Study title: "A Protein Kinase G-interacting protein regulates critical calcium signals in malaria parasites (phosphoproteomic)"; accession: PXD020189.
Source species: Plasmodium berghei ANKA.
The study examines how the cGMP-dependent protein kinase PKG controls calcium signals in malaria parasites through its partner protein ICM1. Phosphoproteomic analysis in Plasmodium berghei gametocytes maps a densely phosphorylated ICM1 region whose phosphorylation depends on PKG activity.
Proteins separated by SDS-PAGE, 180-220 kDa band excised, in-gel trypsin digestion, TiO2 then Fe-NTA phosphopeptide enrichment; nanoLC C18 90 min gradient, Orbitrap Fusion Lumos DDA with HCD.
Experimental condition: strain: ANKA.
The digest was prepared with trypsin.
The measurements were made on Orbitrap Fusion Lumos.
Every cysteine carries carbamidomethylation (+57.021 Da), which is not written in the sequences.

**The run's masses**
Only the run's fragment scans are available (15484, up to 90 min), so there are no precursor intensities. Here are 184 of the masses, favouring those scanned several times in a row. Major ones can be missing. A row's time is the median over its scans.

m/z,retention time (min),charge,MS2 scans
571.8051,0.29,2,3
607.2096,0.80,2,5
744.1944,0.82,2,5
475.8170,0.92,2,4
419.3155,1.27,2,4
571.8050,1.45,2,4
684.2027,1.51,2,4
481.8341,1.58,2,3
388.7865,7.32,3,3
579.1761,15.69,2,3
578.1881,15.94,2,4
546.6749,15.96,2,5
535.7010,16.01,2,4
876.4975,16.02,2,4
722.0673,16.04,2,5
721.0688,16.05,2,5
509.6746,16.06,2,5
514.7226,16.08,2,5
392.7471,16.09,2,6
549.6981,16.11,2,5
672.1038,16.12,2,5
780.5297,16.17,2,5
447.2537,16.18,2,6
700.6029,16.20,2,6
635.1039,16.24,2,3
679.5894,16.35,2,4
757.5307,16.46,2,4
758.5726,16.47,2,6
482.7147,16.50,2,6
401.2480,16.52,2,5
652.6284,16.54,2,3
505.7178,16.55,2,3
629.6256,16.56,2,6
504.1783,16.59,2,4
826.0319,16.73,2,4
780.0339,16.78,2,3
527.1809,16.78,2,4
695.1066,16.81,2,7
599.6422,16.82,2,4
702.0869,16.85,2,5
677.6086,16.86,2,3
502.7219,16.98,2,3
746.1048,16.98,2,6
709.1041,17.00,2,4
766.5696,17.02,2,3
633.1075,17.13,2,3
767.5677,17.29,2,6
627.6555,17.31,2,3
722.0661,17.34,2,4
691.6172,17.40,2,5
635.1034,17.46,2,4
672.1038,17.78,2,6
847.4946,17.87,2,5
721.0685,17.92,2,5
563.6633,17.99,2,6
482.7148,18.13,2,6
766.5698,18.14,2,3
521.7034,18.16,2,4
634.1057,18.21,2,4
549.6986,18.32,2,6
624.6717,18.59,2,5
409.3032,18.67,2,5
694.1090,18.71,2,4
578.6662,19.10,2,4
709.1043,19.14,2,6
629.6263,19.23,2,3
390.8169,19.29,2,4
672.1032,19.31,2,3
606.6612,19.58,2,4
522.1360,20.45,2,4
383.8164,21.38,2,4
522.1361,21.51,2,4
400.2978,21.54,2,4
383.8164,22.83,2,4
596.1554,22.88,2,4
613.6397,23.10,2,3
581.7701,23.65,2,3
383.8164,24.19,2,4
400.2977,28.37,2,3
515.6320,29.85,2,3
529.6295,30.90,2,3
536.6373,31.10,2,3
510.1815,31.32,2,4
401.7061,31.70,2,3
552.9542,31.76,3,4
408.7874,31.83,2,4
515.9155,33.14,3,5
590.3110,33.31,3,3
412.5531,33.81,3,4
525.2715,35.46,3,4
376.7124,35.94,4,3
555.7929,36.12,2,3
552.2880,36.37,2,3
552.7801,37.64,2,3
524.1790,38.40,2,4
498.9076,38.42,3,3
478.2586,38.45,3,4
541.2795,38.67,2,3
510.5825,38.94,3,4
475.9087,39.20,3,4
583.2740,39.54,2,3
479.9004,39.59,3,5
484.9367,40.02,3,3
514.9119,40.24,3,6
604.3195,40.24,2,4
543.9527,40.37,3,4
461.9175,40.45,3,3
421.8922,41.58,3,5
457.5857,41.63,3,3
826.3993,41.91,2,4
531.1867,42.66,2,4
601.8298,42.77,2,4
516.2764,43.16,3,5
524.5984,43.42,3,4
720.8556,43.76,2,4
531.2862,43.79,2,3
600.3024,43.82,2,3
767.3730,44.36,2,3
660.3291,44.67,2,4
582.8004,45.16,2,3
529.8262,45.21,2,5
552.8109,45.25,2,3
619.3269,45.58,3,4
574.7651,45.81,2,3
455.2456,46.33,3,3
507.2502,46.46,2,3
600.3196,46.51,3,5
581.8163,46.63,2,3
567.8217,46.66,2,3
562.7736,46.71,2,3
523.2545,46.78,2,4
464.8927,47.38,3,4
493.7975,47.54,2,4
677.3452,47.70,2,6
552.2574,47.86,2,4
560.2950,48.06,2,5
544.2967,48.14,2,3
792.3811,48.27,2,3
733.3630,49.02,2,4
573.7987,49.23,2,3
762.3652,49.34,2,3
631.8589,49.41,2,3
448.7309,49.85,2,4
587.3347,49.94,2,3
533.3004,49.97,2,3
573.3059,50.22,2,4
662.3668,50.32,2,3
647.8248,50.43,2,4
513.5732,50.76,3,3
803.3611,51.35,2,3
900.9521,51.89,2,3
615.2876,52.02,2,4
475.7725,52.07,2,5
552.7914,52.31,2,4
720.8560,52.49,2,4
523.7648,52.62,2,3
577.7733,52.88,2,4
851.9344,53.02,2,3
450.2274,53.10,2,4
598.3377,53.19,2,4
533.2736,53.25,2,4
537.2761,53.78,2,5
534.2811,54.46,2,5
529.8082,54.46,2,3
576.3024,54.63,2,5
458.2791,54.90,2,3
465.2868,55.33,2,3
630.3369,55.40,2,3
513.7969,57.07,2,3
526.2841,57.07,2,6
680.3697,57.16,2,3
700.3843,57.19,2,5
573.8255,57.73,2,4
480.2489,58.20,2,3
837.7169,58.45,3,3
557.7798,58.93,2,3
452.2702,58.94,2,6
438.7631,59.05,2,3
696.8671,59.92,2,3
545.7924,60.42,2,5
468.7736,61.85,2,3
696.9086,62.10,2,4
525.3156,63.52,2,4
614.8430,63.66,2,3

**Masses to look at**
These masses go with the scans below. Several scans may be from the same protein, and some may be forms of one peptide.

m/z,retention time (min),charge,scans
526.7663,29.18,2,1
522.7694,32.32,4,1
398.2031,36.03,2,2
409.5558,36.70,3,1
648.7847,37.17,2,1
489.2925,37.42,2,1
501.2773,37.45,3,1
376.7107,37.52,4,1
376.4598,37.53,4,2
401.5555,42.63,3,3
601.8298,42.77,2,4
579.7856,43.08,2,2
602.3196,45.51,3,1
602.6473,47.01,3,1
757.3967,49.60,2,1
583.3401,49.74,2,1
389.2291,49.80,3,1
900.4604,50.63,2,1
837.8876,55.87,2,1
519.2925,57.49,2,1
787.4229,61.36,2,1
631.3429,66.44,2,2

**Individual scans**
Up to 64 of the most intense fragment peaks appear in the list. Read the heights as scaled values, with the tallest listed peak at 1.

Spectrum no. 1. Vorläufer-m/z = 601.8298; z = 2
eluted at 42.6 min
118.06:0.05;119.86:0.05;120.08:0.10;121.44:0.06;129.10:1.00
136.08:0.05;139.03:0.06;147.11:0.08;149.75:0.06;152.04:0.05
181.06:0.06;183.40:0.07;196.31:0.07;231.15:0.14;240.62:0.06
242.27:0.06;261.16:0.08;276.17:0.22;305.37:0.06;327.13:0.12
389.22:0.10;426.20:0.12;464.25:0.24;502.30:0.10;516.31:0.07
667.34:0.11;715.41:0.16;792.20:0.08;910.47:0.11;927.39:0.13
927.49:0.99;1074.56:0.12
Proposed sequence: KFPDNVLQNK 99%
From: HTH OST-type domain-containing protein (PBANKA_1115200, A0A509AM20)
Ion assignments: imm(F) (120.08) | y1-H2O (129.10) | y1 (147.11) | y2 (261.16) | b2 (276.17) | internal-PDN (327.13) | y3 (389.22) | internal-PDNV (426.20) | y8^2 (464.25) | y4 (502.30) | internal-PDNVLQ (667.34) | y6 (715.41) | y8-NH3 (910.47) | y8 (927.49) | y9 (1074.56)

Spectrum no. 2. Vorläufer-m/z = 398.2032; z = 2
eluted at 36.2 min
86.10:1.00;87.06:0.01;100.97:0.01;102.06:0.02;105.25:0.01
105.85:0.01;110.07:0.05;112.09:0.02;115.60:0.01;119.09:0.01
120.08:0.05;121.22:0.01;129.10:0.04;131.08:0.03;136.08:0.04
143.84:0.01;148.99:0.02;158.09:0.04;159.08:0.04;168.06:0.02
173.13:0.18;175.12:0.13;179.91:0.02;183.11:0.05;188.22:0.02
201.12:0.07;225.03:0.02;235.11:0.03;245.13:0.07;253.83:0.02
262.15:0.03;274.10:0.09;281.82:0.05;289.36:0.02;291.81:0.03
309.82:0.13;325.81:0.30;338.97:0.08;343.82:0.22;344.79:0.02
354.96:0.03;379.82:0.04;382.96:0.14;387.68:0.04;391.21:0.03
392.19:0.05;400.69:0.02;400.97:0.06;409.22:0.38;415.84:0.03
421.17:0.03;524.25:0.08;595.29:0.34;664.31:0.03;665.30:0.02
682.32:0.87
Proposed sequence: ISADFSR 99%
From: HTH OST-type domain-containing protein (PBANKA_1115200, A0A509AM20)
Ion assignments: imm(L/I) (86.10) | imm(R-NH3) (112.09) | imm(F) (120.08) | internal-SA-CO (131.08) | y1-NH3 (158.09) | internal-SA (159.08) | a2 (173.13) | y1 (175.12) | b2-H2O (183.11) | b2 (201.12) | internal-FS (235.11) | y2-NH3 (245.13) | y2 (262.15) | internal-SAD (274.10) | y3-H2O (391.21) | y3-NH3 (392.19) | y3 (409.22) | internal-SADF (421.17) | y4 (524.25) | y5 (595.29) | y6-H2O (664.31) | y6-NH3 (665.30) | y6 (682.32)

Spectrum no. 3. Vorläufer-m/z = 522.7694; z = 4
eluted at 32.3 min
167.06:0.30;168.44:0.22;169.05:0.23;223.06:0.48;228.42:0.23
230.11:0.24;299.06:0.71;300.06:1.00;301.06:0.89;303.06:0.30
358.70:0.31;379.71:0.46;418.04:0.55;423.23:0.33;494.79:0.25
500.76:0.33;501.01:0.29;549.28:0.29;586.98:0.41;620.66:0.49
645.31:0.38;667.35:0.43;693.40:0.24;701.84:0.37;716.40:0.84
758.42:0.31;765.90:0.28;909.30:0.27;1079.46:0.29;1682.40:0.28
Proposed sequence: AGTTLNKIEENSNPTKNEK 90%
From: HTH OST-type domain-containing protein (PBANKA_1115200, A0A509AM20)
Ion assignments: b3 (230.11) | y6^2 (358.70) | y11^2 (645.31) | y12^2 (701.84) | y6 (716.40) | y13^2 (765.90)

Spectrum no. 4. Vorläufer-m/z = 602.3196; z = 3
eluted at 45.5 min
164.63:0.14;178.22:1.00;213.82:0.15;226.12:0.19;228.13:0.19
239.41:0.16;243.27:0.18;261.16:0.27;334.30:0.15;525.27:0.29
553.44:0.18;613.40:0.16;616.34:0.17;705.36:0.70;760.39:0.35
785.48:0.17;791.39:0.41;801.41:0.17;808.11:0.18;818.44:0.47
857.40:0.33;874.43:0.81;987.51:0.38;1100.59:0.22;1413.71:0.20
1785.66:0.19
Proposed sequence: YKENGIILNEQEINK 90%
From: HTH OST-type domain-containing protein (PBANKA_1115200, A0A509AM20)
Ion assignments: internal-LN (228.13) | y2 (261.16) | b6 (705.36) | y6 (760.39) | b7 (818.44) | y7-NH3 (857.40) | y7 (874.43) | y8 (987.51) | y9 (1100.59) | b12-H2O (1413.71)

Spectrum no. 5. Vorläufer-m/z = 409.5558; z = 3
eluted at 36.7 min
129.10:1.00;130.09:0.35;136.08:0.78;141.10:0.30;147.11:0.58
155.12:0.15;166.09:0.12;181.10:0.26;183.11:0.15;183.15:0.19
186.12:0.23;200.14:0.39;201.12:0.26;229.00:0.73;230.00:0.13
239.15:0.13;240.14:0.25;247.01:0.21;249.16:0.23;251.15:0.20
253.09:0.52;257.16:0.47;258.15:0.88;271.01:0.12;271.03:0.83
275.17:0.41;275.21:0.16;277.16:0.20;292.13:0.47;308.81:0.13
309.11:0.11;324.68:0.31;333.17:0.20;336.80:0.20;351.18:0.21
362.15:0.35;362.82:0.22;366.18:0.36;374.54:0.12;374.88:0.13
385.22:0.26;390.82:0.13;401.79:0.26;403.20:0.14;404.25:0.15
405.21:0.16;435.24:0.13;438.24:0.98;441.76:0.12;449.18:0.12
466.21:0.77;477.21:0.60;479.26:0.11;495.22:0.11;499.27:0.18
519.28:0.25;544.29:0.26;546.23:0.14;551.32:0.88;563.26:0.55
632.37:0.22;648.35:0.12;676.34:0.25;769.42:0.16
Proposed sequence: NVHDPIIYQK 99%
From: HTH OST-type domain-containing protein (PBANKA_1115200, A0A509AM20)
Ion assignments: y1-H2O (129.10) | y1-NH3 (130.09) | imm(Y) (136.08) | y1 (147.11) | a2 (186.12) | y2-H2O (257.16) | y2-NH3 (258.15) | y2 (275.17) | b3-H2O (333.17) | b3 (351.18) | internal-IYQ (405.21) | y3 (438.24) | b4-NH3 (449.18) | b4 (466.21) | b5-NH3 (546.23) | y4 (551.32) | b5 (563.26) | b6 (676.34)
Looks chimeric with: NIDIHIDEKK (3+), giving y2 (275.21) | y3 (404.25) | y4 (519.28) | y5 (632.37) | y6 (769.42)

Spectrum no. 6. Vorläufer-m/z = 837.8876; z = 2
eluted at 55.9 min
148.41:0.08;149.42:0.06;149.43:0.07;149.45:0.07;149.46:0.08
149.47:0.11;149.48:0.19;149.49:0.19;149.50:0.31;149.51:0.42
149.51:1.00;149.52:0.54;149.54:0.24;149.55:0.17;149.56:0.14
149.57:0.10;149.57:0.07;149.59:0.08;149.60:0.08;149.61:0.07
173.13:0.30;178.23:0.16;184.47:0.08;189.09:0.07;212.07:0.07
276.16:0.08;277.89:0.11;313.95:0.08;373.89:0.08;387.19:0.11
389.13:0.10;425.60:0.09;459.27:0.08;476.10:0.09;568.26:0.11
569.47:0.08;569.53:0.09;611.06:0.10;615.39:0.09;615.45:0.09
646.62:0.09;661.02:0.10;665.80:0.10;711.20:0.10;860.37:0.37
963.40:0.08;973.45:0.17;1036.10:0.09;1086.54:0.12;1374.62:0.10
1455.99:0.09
Proposed sequence: SLNNCLIYEYEEK 90%
From: HTH OST-type domain-containing protein (PBANKA_1115200, A0A509AM20)
Ion assignments: a2 (173.13) | y2 (276.16) | y3-H2O (387.19) | y4 (568.26) | y6 (860.37) | y7 (973.45) | y8 (1086.54)

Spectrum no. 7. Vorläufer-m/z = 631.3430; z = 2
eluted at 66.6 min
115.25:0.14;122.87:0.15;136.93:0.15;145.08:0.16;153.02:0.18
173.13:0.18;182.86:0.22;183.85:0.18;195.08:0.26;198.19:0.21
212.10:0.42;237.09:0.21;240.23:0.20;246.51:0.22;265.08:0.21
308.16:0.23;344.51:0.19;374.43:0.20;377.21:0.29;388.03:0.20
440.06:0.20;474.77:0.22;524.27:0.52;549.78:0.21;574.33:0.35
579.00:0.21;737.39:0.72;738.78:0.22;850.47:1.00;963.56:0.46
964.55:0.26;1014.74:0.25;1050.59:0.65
Proposed sequence: NPSLLNVFTEK 99%
From: HTH OST-type domain-containing protein (PBANKA_1115200, A0A509AM20)
Ion assignments: b2-NH3 (195.08) | b2 (212.10) | y3 (377.21) | y4 (524.27) | y10^2 (574.33) | y6 (737.39) | y7 (850.47) | y8 (963.56) | y9 (1050.59)

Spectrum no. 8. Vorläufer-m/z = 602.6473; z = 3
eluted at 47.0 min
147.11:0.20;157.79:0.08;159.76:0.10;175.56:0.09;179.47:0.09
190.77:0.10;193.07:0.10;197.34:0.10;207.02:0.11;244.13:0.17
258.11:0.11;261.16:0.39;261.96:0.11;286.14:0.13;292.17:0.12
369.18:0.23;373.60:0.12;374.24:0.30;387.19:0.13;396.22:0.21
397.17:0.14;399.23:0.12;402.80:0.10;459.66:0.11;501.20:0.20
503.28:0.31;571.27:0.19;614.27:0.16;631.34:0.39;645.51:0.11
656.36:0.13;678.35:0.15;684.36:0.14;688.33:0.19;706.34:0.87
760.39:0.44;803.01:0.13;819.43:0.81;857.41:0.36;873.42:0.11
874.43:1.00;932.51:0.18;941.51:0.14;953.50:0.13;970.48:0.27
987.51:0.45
Compared with scan 4, the neutral mass is about 0.98 Da heavier. Recurring here: scan 4's y2, y6, y7 and y8. Shifted by that mass: that scan's b6 to 706.34, b7 to 819.43.
Proposed sequence: YKEN[Deamidated]GIILNEQEINK 95%
From: HTH OST-type domain-containing protein (PBANKA_1115200, A0A509AM20)
Ion assignments: y1 (147.11) | y2-NH3 (244.13) | internal-EQ (258.11) | y2 (261.16) | internal-N[Deamidated]GI (286.14) | b2 (292.17) | y3 (374.24) | internal-N[Deamidated]GII (399.23) | internal-NEQE (501.20) | y4 (503.28) | y5 (631.34) | a6 (678.35) | b6-H2O (688.33) | b6 (706.34) | y6 (760.39) | b7 (819.43) | y7-NH3 (857.41) | y7 (874.43) | b8 (932.51) | y8-NH3 (970.48) | y8 (987.51)

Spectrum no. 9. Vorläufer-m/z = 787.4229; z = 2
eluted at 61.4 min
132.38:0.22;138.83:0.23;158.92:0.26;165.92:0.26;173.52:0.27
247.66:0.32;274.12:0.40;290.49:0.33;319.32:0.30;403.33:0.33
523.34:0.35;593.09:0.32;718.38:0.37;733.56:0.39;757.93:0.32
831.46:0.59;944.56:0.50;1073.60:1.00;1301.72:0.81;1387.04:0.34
Proposed sequence: LCNIEIIQTINSR 90%
From: HTH OST-type domain-containing protein (PBANKA_1115200, A0A509AM20)
Ion assignments: b2 (274.12) | y6 (718.38) | y7 (831.46) | y8 (944.56) | y9 (1073.60)

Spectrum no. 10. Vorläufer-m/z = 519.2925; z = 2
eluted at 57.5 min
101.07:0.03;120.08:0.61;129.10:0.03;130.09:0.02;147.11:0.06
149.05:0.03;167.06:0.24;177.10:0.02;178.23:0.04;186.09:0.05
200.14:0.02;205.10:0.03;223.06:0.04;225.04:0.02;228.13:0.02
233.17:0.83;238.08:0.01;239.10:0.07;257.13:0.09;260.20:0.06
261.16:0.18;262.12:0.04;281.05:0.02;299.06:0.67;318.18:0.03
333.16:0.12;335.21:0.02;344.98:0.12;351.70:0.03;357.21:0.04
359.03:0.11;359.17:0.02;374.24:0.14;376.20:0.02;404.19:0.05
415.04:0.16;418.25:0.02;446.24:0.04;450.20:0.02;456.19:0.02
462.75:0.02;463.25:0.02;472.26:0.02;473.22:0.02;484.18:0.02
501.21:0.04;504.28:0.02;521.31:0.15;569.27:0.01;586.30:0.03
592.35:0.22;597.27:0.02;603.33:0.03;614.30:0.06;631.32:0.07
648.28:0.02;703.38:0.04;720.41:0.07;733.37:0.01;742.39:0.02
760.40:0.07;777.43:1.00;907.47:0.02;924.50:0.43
Proposed sequence: IFGQAFNIK 99%
From: HTH OST-type domain-containing protein (PBANKA_1115200, A0A509AM20)
Ion assignments: imm(Q) (101.07) | imm(F) (120.08) | y1-H2O (129.10) | y1-NH3 (130.09) | y1 (147.11) | internal-FG-CO (177.10) | internal-GQ (186.09) | internal-NI-CO (200.14) | internal-FG (205.10) | internal-NI (228.13) | a2 (233.17) | internal-GQA (257.13) | y2 (260.20) | b2 (261.16) | internal-FN (262.12) | b3 (318.18) | internal-FGQ (333.16) | y3-NH3 (357.21) | y3 (374.24) | internal-FGQA (404.19) | a4 (418.25) | b4 (446.24) | y8^2 (462.75) | y4-NH3 (504.28) | y4 (521.31) | y5 (592.35) | y6-NH3 (703.38) | y6 (720.41) | y7-NH3 (760.40) | y7 (777.43) | y8-NH3 (907.47) | y8 (924.50)

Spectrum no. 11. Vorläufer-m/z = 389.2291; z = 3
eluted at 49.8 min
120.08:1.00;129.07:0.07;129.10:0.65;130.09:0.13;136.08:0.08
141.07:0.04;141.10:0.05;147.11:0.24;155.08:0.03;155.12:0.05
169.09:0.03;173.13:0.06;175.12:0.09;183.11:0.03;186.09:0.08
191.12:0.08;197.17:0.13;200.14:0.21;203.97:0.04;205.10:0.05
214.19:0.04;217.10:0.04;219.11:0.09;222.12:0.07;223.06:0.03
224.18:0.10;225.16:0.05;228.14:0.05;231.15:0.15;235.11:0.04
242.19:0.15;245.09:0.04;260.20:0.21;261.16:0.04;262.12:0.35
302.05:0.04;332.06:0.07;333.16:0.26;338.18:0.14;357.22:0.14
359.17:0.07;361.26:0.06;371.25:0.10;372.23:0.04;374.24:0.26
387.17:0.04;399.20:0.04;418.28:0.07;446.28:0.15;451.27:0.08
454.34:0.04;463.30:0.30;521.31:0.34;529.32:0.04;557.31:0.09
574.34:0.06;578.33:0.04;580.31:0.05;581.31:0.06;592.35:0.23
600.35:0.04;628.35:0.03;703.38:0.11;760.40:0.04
Relative to scan 10, this peptide measures about 128.10 Da heavier. The peaks in common include scan 10's y1, y2, y3, y4 and y5. Moved by the same mass: that scan's b3 to 446.28 (b4 here), b4 to 574.34 (b5 here).
Proposed sequence: KIFGQAFNIK 99%
From: HTH OST-type domain-containing protein (PBANKA_1115200, A0A509AM20)
Ion assignments: imm(F) (120.08) | y1-H2O (129.10) | y1-NH3 (130.09) | y1 (147.11) | internal-GQ (186.09) | internal-AF-CO (191.12) | internal-NI-CO (200.14) | internal-FG (205.10) | a2 (214.19) | internal-AF (219.11) | b2-H2O (224.18) | b2-NH3 (225.16) | internal-NI (228.14) | b2 (242.19) | y2 (260.20) | y4^2 (261.16) | internal-FN (262.12) | internal-FGQ (333.16) | y3-NH3 (357.22) | a3 (361.26) | b3-H2O (371.25) | b3-NH3 (372.23) | y3 (374.24) | a4 (418.28) | b4 (446.28) | y4 (521.31) | b5-NH3 (557.31) | b5 (574.34) | y5 (592.35) | b6-NH3 (628.35) | y6-NH3 (703.38) | y7-NH3 (760.40)

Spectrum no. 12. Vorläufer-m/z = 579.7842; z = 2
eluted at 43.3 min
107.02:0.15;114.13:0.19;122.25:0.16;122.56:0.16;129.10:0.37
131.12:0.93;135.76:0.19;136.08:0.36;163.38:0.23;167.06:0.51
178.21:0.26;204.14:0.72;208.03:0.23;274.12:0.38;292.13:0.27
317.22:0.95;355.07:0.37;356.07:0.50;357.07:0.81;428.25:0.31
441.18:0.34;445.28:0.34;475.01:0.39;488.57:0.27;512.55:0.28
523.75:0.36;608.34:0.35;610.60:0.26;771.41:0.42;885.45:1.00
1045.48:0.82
Proposed sequence: ICNYYQIGK 99%
From: HTH OST-type domain-containing protein (PBANKA_1115200, A0A509AM20)
Ion assignments: y1-H2O (129.10) | imm(Y) (136.08) | y2 (204.14) | b2 (274.12) | internal-YQ (292.13) | y3 (317.22) | y4-NH3 (428.25) | internal-NYY (441.18) | y4 (445.28) | y5 (608.34) | y6 (771.41) | y7 (885.45) | y8 (1045.48)

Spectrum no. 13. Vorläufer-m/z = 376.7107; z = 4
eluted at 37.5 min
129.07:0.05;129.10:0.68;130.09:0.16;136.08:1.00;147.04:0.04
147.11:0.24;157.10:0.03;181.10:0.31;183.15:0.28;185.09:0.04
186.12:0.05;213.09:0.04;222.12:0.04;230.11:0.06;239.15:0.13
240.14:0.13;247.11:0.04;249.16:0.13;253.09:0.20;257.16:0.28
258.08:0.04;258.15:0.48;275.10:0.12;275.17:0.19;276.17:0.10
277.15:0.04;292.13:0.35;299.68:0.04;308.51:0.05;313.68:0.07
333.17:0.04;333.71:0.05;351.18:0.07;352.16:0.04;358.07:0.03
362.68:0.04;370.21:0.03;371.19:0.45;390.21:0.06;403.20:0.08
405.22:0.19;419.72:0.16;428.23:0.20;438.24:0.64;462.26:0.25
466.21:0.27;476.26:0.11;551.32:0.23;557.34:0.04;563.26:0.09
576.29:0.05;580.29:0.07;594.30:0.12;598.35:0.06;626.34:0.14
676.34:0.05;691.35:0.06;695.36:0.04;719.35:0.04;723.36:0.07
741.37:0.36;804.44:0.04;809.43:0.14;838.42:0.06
Proposed sequence: FKNVHDPIIYQK via the M+2 peak 99%
From: HTH OST-type domain-containing protein (PBANKA_1115200, A0A509AM20)
Ion assignments: y1-H2O (129.10) | y1-NH3 (130.09) | imm(Y) (136.08) | y1 (147.11) | internal-DP-CO (185.09) | internal-DP (213.09) | internal-IY-CO (249.16) | internal-HD (253.09) | y2-H2O (257.16) | y2-NH3 (258.15) | y2 (275.17) | b2 (276.17) | internal-IY (277.15) | internal-YQ (292.13) | b5^2 (313.68) | internal-NVH (351.18) | internal-VHD (352.16) | b6-NH3^2 (362.68) | b6^2 (371.19) | b3 (390.21) | b7^2 (419.72) | y3 (438.24) | internal-NVHD (466.21) | b8^2 (476.26) | y4 (551.32) | a5 (598.35) | b5 (626.34) | b6-H2O (723.36) | b6 (741.37) | b7 (838.42)

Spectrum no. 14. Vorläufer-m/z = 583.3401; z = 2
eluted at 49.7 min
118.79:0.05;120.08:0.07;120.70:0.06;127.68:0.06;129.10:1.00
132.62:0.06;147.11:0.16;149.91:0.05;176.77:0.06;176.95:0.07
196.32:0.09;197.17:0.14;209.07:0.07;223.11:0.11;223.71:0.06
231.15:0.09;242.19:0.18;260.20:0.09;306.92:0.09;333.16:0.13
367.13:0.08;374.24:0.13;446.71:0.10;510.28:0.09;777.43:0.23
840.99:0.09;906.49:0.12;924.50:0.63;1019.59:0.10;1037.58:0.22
The same neutral mass as scan 11, in a different charge state and at about the same time. The peaks in common include that scan's b2, y1, y2 and y3.
Proposed sequence: KIFGQAFNIK 99%
From: HTH OST-type domain-containing protein (PBANKA_1115200, A0A509AM20)
Ion assignments: imm(F) (120.08) | y1-H2O (129.10) | y1 (147.11) | b2 (242.19) | y2 (260.20) | internal-FGQ (333.16) | y3 (374.24) | y7 (777.43) | b8 (906.49) | y8 (924.50) | y9 (1037.58)

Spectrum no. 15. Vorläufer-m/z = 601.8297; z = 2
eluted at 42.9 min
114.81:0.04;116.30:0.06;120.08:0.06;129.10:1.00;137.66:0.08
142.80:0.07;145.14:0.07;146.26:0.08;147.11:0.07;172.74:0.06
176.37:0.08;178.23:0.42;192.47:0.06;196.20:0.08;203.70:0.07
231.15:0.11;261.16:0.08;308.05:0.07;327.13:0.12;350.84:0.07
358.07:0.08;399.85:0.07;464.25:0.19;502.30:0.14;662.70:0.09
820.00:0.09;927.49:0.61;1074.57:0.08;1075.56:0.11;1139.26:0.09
Same precursor as scan 1 and at about the same time. Shared peaks include scan 1's y1, y2, y4, y8, y8^2 and y9.
Proposed sequence: KFPDNVLQNK 99%
From: HTH OST-type domain-containing protein (PBANKA_1115200, A0A509AM20)
Ion assignments: imm(F) (120.08) | y1-H2O (129.10) | y1 (147.11) | y2 (261.16) | internal-PDN (327.13) | y8^2 (464.25) | y4 (502.30) | y8 (927.49) | y9 (1074.57)

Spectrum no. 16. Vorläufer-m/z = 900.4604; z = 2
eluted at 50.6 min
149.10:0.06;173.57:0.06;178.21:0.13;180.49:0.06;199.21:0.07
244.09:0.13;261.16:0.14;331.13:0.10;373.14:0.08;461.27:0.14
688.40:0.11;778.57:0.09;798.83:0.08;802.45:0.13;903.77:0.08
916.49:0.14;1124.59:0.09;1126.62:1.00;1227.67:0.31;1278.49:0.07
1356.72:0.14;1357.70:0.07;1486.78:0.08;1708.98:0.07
Proposed sequence: LSNEETPLNNNLSLNK 99%
From: HTH OST-type domain-containing protein (PBANKA_1115200, A0A509AM20)
Ion assignments: internal-NE (244.09) | y2 (261.16) | internal-SNE (331.13) | internal-NEE (373.14) | y4 (461.27) | y6 (688.40) | y7 (802.45) | y8 (916.49) | y10 (1126.62) | y11 (1227.67) | y12 (1356.72)

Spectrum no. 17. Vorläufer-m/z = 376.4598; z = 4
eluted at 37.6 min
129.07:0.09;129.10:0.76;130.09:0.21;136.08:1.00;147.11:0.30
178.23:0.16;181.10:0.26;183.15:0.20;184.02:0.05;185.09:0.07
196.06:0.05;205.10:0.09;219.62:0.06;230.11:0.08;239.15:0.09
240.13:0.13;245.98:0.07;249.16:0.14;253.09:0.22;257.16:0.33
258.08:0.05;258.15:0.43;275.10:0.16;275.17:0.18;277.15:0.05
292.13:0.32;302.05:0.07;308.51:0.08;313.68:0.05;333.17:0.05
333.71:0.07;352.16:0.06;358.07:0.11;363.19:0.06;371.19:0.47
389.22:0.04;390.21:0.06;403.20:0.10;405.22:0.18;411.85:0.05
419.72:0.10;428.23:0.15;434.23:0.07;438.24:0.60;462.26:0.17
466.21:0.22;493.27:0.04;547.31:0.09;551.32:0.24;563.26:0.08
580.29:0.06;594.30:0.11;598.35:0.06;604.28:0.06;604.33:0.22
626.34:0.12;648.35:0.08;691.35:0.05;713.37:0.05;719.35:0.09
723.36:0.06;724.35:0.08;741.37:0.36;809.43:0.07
Proposed sequence: FKNVHDPIIYQK via the M+1 peak 99%
From: HTH OST-type domain-containing protein (PBANKA_1115200, A0A509AM20)
Ion assignments: y1-H2O (129.10) | y1-NH3 (130.09) | imm(Y) (136.08) | y1 (147.11) | y3^2 (219.62) | internal-IY-CO (249.16) | internal-HD (253.09) | y2-H2O (257.16) | y2-NH3 (258.15) | y2 (275.17) | internal-IY (277.15) | internal-YQ (292.13) | b5^2 (313.68) | internal-VHD (352.16) | b6^2 (371.19) | b3 (390.21) | b7^2 (419.72) | y3 (438.24) | internal-NVHD (466.21) | y4 (551.32) | a5 (598.35) | b5 (626.34) | a6 (713.37) | b6-H2O (723.36) | b6 (741.37)

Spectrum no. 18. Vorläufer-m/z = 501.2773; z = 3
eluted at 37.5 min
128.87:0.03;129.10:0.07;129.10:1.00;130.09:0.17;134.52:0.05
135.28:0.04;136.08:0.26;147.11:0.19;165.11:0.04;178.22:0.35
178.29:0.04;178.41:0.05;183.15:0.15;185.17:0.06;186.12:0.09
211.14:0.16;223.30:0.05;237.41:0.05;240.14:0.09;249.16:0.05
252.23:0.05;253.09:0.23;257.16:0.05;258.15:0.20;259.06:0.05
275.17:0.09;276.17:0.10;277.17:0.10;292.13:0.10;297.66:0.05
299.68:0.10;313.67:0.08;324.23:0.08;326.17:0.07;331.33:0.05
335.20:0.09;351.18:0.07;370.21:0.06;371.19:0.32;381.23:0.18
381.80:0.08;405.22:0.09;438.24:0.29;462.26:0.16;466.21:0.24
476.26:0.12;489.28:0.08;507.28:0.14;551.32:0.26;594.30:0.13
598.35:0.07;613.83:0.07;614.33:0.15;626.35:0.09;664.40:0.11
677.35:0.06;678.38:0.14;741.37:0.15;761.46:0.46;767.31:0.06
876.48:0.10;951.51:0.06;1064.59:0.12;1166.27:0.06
Relative to scan 5, the neutral mass is about 275.16 Da heavier. The peaks in common include that scan's y1, y2, y3 and y4. Moved by the same mass: that scan's b3 to 626.35 (b5 here), b4 to 741.37 (b6 here), b6 to 951.51 (b8 here).
Proposed sequence: FKNVHDPIIYQK 99%
From: HTH OST-type domain-containing protein (PBANKA_1115200, A0A509AM20)
Ion assignments: y1-H2O (129.10) | y1-NH3 (130.09) | imm(Y) (136.08) | y1 (147.11) | internal-PI-CO (183.15) | internal-PI (211.14) | internal-HD (253.09) | y2-H2O (257.16) | y2-NH3 (258.15) | y2 (275.17) | b2 (276.17) | internal-YQ (292.13) | b5^2 (313.67) | internal-PII (324.23) | internal-DPI (326.17) | internal-NVH (351.18) | b6^2 (371.19) | y6^2 (381.23) | y3 (438.24) | internal-NVHD (466.21) | b8^2 (476.26) | b4 (489.28) | y8^2 (507.28) | y4 (551.32) | a5 (598.35) | y10^2 (613.83) | b10^2 (614.33) | b5 (626.35) | y5 (664.40) | b6 (741.37) | y6 (761.46) | y7 (876.48) | b8 (951.51) | b9 (1064.59)

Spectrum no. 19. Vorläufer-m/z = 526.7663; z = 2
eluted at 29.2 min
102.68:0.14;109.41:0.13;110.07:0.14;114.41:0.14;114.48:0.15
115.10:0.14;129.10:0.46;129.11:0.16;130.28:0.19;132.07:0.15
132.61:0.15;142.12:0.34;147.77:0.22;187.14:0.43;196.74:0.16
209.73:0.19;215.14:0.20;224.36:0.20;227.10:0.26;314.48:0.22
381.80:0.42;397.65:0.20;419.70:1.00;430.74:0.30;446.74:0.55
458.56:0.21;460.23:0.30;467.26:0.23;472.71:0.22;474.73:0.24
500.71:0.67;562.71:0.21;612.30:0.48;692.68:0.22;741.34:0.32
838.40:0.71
Proposed sequence: ITPETYNSK 75%
From: HTH OST-type domain-containing protein (PBANKA_1115200, A0A509AM20), if the peptide is right
Ion assignments: y1-H2O (129.10) | a2 (187.14) | b2 (215.14) | y7^2 (419.70) | y5 (612.30) | y6 (741.34) | y7 (838.40)

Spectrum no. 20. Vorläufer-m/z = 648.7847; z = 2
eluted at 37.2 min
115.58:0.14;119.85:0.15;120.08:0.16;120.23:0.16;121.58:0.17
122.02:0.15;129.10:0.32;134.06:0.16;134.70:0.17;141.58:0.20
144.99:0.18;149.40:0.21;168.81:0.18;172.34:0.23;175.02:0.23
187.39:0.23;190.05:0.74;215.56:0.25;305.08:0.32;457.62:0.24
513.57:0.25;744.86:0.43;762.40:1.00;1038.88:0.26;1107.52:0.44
Proposed sequence: [Acetyl]-M[Oxidation]DTEPSSSLSGK 90%
From: HTH OST-type domain-containing protein (PBANKA_1115200, A0A509AM20)
Ion assignments: y1-H2O (129.10) | b1 (190.05) | b2 (305.08) | y8 (762.40) | y11 (1107.52)

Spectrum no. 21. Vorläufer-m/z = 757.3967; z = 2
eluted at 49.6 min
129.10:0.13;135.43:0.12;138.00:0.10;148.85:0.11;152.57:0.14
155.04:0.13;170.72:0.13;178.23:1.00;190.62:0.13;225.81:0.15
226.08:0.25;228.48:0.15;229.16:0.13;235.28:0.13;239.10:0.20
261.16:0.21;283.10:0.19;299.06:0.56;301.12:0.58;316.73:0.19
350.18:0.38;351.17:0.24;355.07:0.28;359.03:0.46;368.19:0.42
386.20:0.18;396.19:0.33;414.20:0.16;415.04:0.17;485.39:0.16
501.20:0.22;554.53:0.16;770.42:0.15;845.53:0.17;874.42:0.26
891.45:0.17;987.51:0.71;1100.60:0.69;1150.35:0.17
Against scan 4, this peptide measures about 291.16 Da lighter. Shared peaks include scan 4's y2, y7, y8 and y9. Shifted by that mass: that scan's b6 to 414.20 (b4 here).
Proposed sequence: ENGIILNEQEINK 90%
From: HTH OST-type domain-containing protein (PBANKA_1115200, A0A509AM20)
Ion assignments: y1-H2O (129.10) | b2-H2O (226.08) | y2 (261.16) | b3-H2O (283.10) | b3 (301.12) | a4 (386.20) | b4-H2O (396.19) | b4 (414.20) | internal-NEQE (501.20) | y7 (874.42) | y8 (987.51) | y9 (1100.60)

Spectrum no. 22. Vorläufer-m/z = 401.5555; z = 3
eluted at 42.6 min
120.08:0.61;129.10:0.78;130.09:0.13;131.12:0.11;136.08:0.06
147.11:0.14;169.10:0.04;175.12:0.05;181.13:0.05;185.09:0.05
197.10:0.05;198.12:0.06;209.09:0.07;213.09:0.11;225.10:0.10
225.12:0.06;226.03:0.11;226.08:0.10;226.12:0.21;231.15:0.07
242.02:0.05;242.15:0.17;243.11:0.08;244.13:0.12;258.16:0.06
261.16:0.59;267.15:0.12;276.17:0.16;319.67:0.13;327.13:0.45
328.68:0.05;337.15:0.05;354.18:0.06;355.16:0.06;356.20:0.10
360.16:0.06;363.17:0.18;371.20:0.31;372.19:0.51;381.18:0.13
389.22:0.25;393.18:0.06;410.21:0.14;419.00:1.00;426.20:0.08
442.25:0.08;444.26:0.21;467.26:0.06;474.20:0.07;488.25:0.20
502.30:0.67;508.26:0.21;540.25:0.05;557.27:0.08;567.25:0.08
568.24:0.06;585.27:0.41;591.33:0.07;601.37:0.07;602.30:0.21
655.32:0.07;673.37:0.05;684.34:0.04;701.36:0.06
Same neutral mass as scan 15, in a different charge state and at about the same time. Recurring here: scan 15's y1, y2 and y4.
Proposed sequence: KFPDNVLQNK 99%
From: HTH OST-type domain-containing protein (PBANKA_1115200, A0A509AM20)
Ion assignments: imm(F) (120.08) | y1-H2O (129.10) | y1-NH3 (130.09) | y1 (147.11) | internal-PD-CO (185.09) | internal-PD (213.09) | internal-LQ (242.15) | internal-QN (243.11) | y2-NH3 (244.13) | b2-H2O (258.16) | y2 (261.16) | b2 (276.17) | internal-PDN (327.13) | b3-NH3 (356.20) | internal-FPD (360.16) | y3-H2O (371.20) | y3-NH3 (372.19) | y3 (389.22) | internal-PDNV (426.20) | internal-FPDN (474.20) | b4 (488.25) | y4 (502.30) | b5-NH3 (585.27) | y5 (601.37) | b5 (602.30) | a6 (673.37) | b6-NH3 (684.34) | b6 (701.36)

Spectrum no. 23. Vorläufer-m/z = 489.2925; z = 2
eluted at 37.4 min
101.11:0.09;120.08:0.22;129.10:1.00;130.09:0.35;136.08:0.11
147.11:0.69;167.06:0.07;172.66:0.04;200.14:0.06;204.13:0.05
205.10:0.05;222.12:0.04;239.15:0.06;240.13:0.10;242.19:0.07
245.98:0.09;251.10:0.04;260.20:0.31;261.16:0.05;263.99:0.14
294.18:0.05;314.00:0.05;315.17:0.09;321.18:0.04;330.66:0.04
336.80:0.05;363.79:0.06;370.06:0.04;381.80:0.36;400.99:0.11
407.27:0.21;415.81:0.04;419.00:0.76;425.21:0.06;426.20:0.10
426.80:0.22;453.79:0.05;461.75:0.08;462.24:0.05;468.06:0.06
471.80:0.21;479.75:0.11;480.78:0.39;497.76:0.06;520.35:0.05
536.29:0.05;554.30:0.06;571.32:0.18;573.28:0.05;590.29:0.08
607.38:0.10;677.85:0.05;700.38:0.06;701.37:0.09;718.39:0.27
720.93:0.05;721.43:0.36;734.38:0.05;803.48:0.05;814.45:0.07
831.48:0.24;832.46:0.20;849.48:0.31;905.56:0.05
Proposed sequence: KQNSLFLK 99%
From: HTH OST-type domain-containing protein (PBANKA_1115200, A0A509AM20)
Ion assignments: a1 (101.11) | imm(F) (120.08) | y1-H2O (129.10) | y1-NH3 (130.09) | y1 (147.11) | b2-H2O (239.15) | b2-NH3 (240.13) | y2-H2O (242.19) | y2 (260.20) | internal-LF (261.16) | internal-NSL (315.17) | y3 (407.27) | internal-NSLF (462.24) | precursor-NH3^2 (480.78) | y4 (520.35) | b5-NH3 (554.30) | b5 (571.32) | y5 (607.38) | b6-H2O (700.38) | b6-NH3 (701.37) | b6 (718.39) | y6 (721.43) | a7 (803.48) | b7-NH3 (814.45) | b7 (831.48) | y7-NH3 (832.46) | y7 (849.48)

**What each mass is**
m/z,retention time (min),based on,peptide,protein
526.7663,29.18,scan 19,ITPETYNSK (uncertain),"HTH OST-type domain-containing protein (A0A509AM20), if the peptide is right"
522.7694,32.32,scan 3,AGTTLNKIEENSNPTKNEK,HTH OST-type domain-containing protein (A0A509AM20)
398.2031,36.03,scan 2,ISADFSR,HTH OST-type domain-containing protein (A0A509AM20)
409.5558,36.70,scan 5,NVHDPIIYQK,HTH OST-type domain-containing protein (A0A509AM20)
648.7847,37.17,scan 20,[Acetyl]-M[Oxidation]DTEPSSSLSGK,HTH OST-type domain-containing protein (A0A509AM20)
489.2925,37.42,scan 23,KQNSLFLK,HTH OST-type domain-containing protein (A0A509AM20)
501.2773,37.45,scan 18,FKNVHDPIIYQK,HTH OST-type domain-containing protein (A0A509AM20)
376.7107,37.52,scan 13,FKNVHDPIIYQK via the M+2 peak,HTH OST-type domain-containing protein (A0A509AM20)
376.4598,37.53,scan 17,FKNVHDPIIYQK via the M+1 peak,HTH OST-type domain-containing protein (A0A509AM20)
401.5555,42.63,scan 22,KFPDNVLQNK,HTH OST-type domain-containing protein (A0A509AM20)
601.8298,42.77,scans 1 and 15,KFPDNVLQNK,HTH OST-type domain-containing protein (A0A509AM20)
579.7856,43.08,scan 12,ICNYYQIGK,HTH OST-type domain-containing protein (A0A509AM20)
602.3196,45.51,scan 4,YKENGIILNEQEINK,HTH OST-type domain-containing protein (A0A509AM20)
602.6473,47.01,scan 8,YKEN[Deamidated]GIILNEQEINK,HTH OST-type domain-containing protein (A0A509AM20)
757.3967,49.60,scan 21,ENGIILNEQEINK,HTH OST-type domain-containing protein (A0A509AM20)
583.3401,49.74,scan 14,KIFGQAFNIK,HTH OST-type domain-containing protein (A0A509AM20)
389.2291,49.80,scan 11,KIFGQAFNIK,HTH OST-type domain-containing protein (A0A509AM20)
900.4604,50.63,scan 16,LSNEETPLNNNLSLNK,HTH OST-type domain-containing protein (A0A509AM20)
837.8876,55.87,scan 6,SLNNCLIYEYEEK,HTH OST-type domain-containing protein (A0A509AM20)
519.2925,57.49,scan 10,IFGQAFNIK,HTH OST-type domain-containing protein (A0A509AM20)
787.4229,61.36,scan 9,LCNIEIIQTINSR,HTH OST-type domain-containing protein (A0A509AM20)
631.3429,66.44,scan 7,NPSLLNVFTEK,HTH OST-type domain-containing protein (A0A509AM20)

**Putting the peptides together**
- Scans 1, 2, 3, 4, 5, 6, 7, 8, 9, 10, 11, 12, 13, 14, 15, 16, 17, 18, 20, 21, 22 and 23: 16 peptides of HTH OST-type domain-containing protein (PBANKA_1115200, A0A509AM20). These scans cover residues 1-23, 69-87, 227-239, 311-326, 333-342, 457-469, 539-557, 913-935, 1003-1011 and 1054-1063 of its 1138 residues. Scan 19 may belong here too.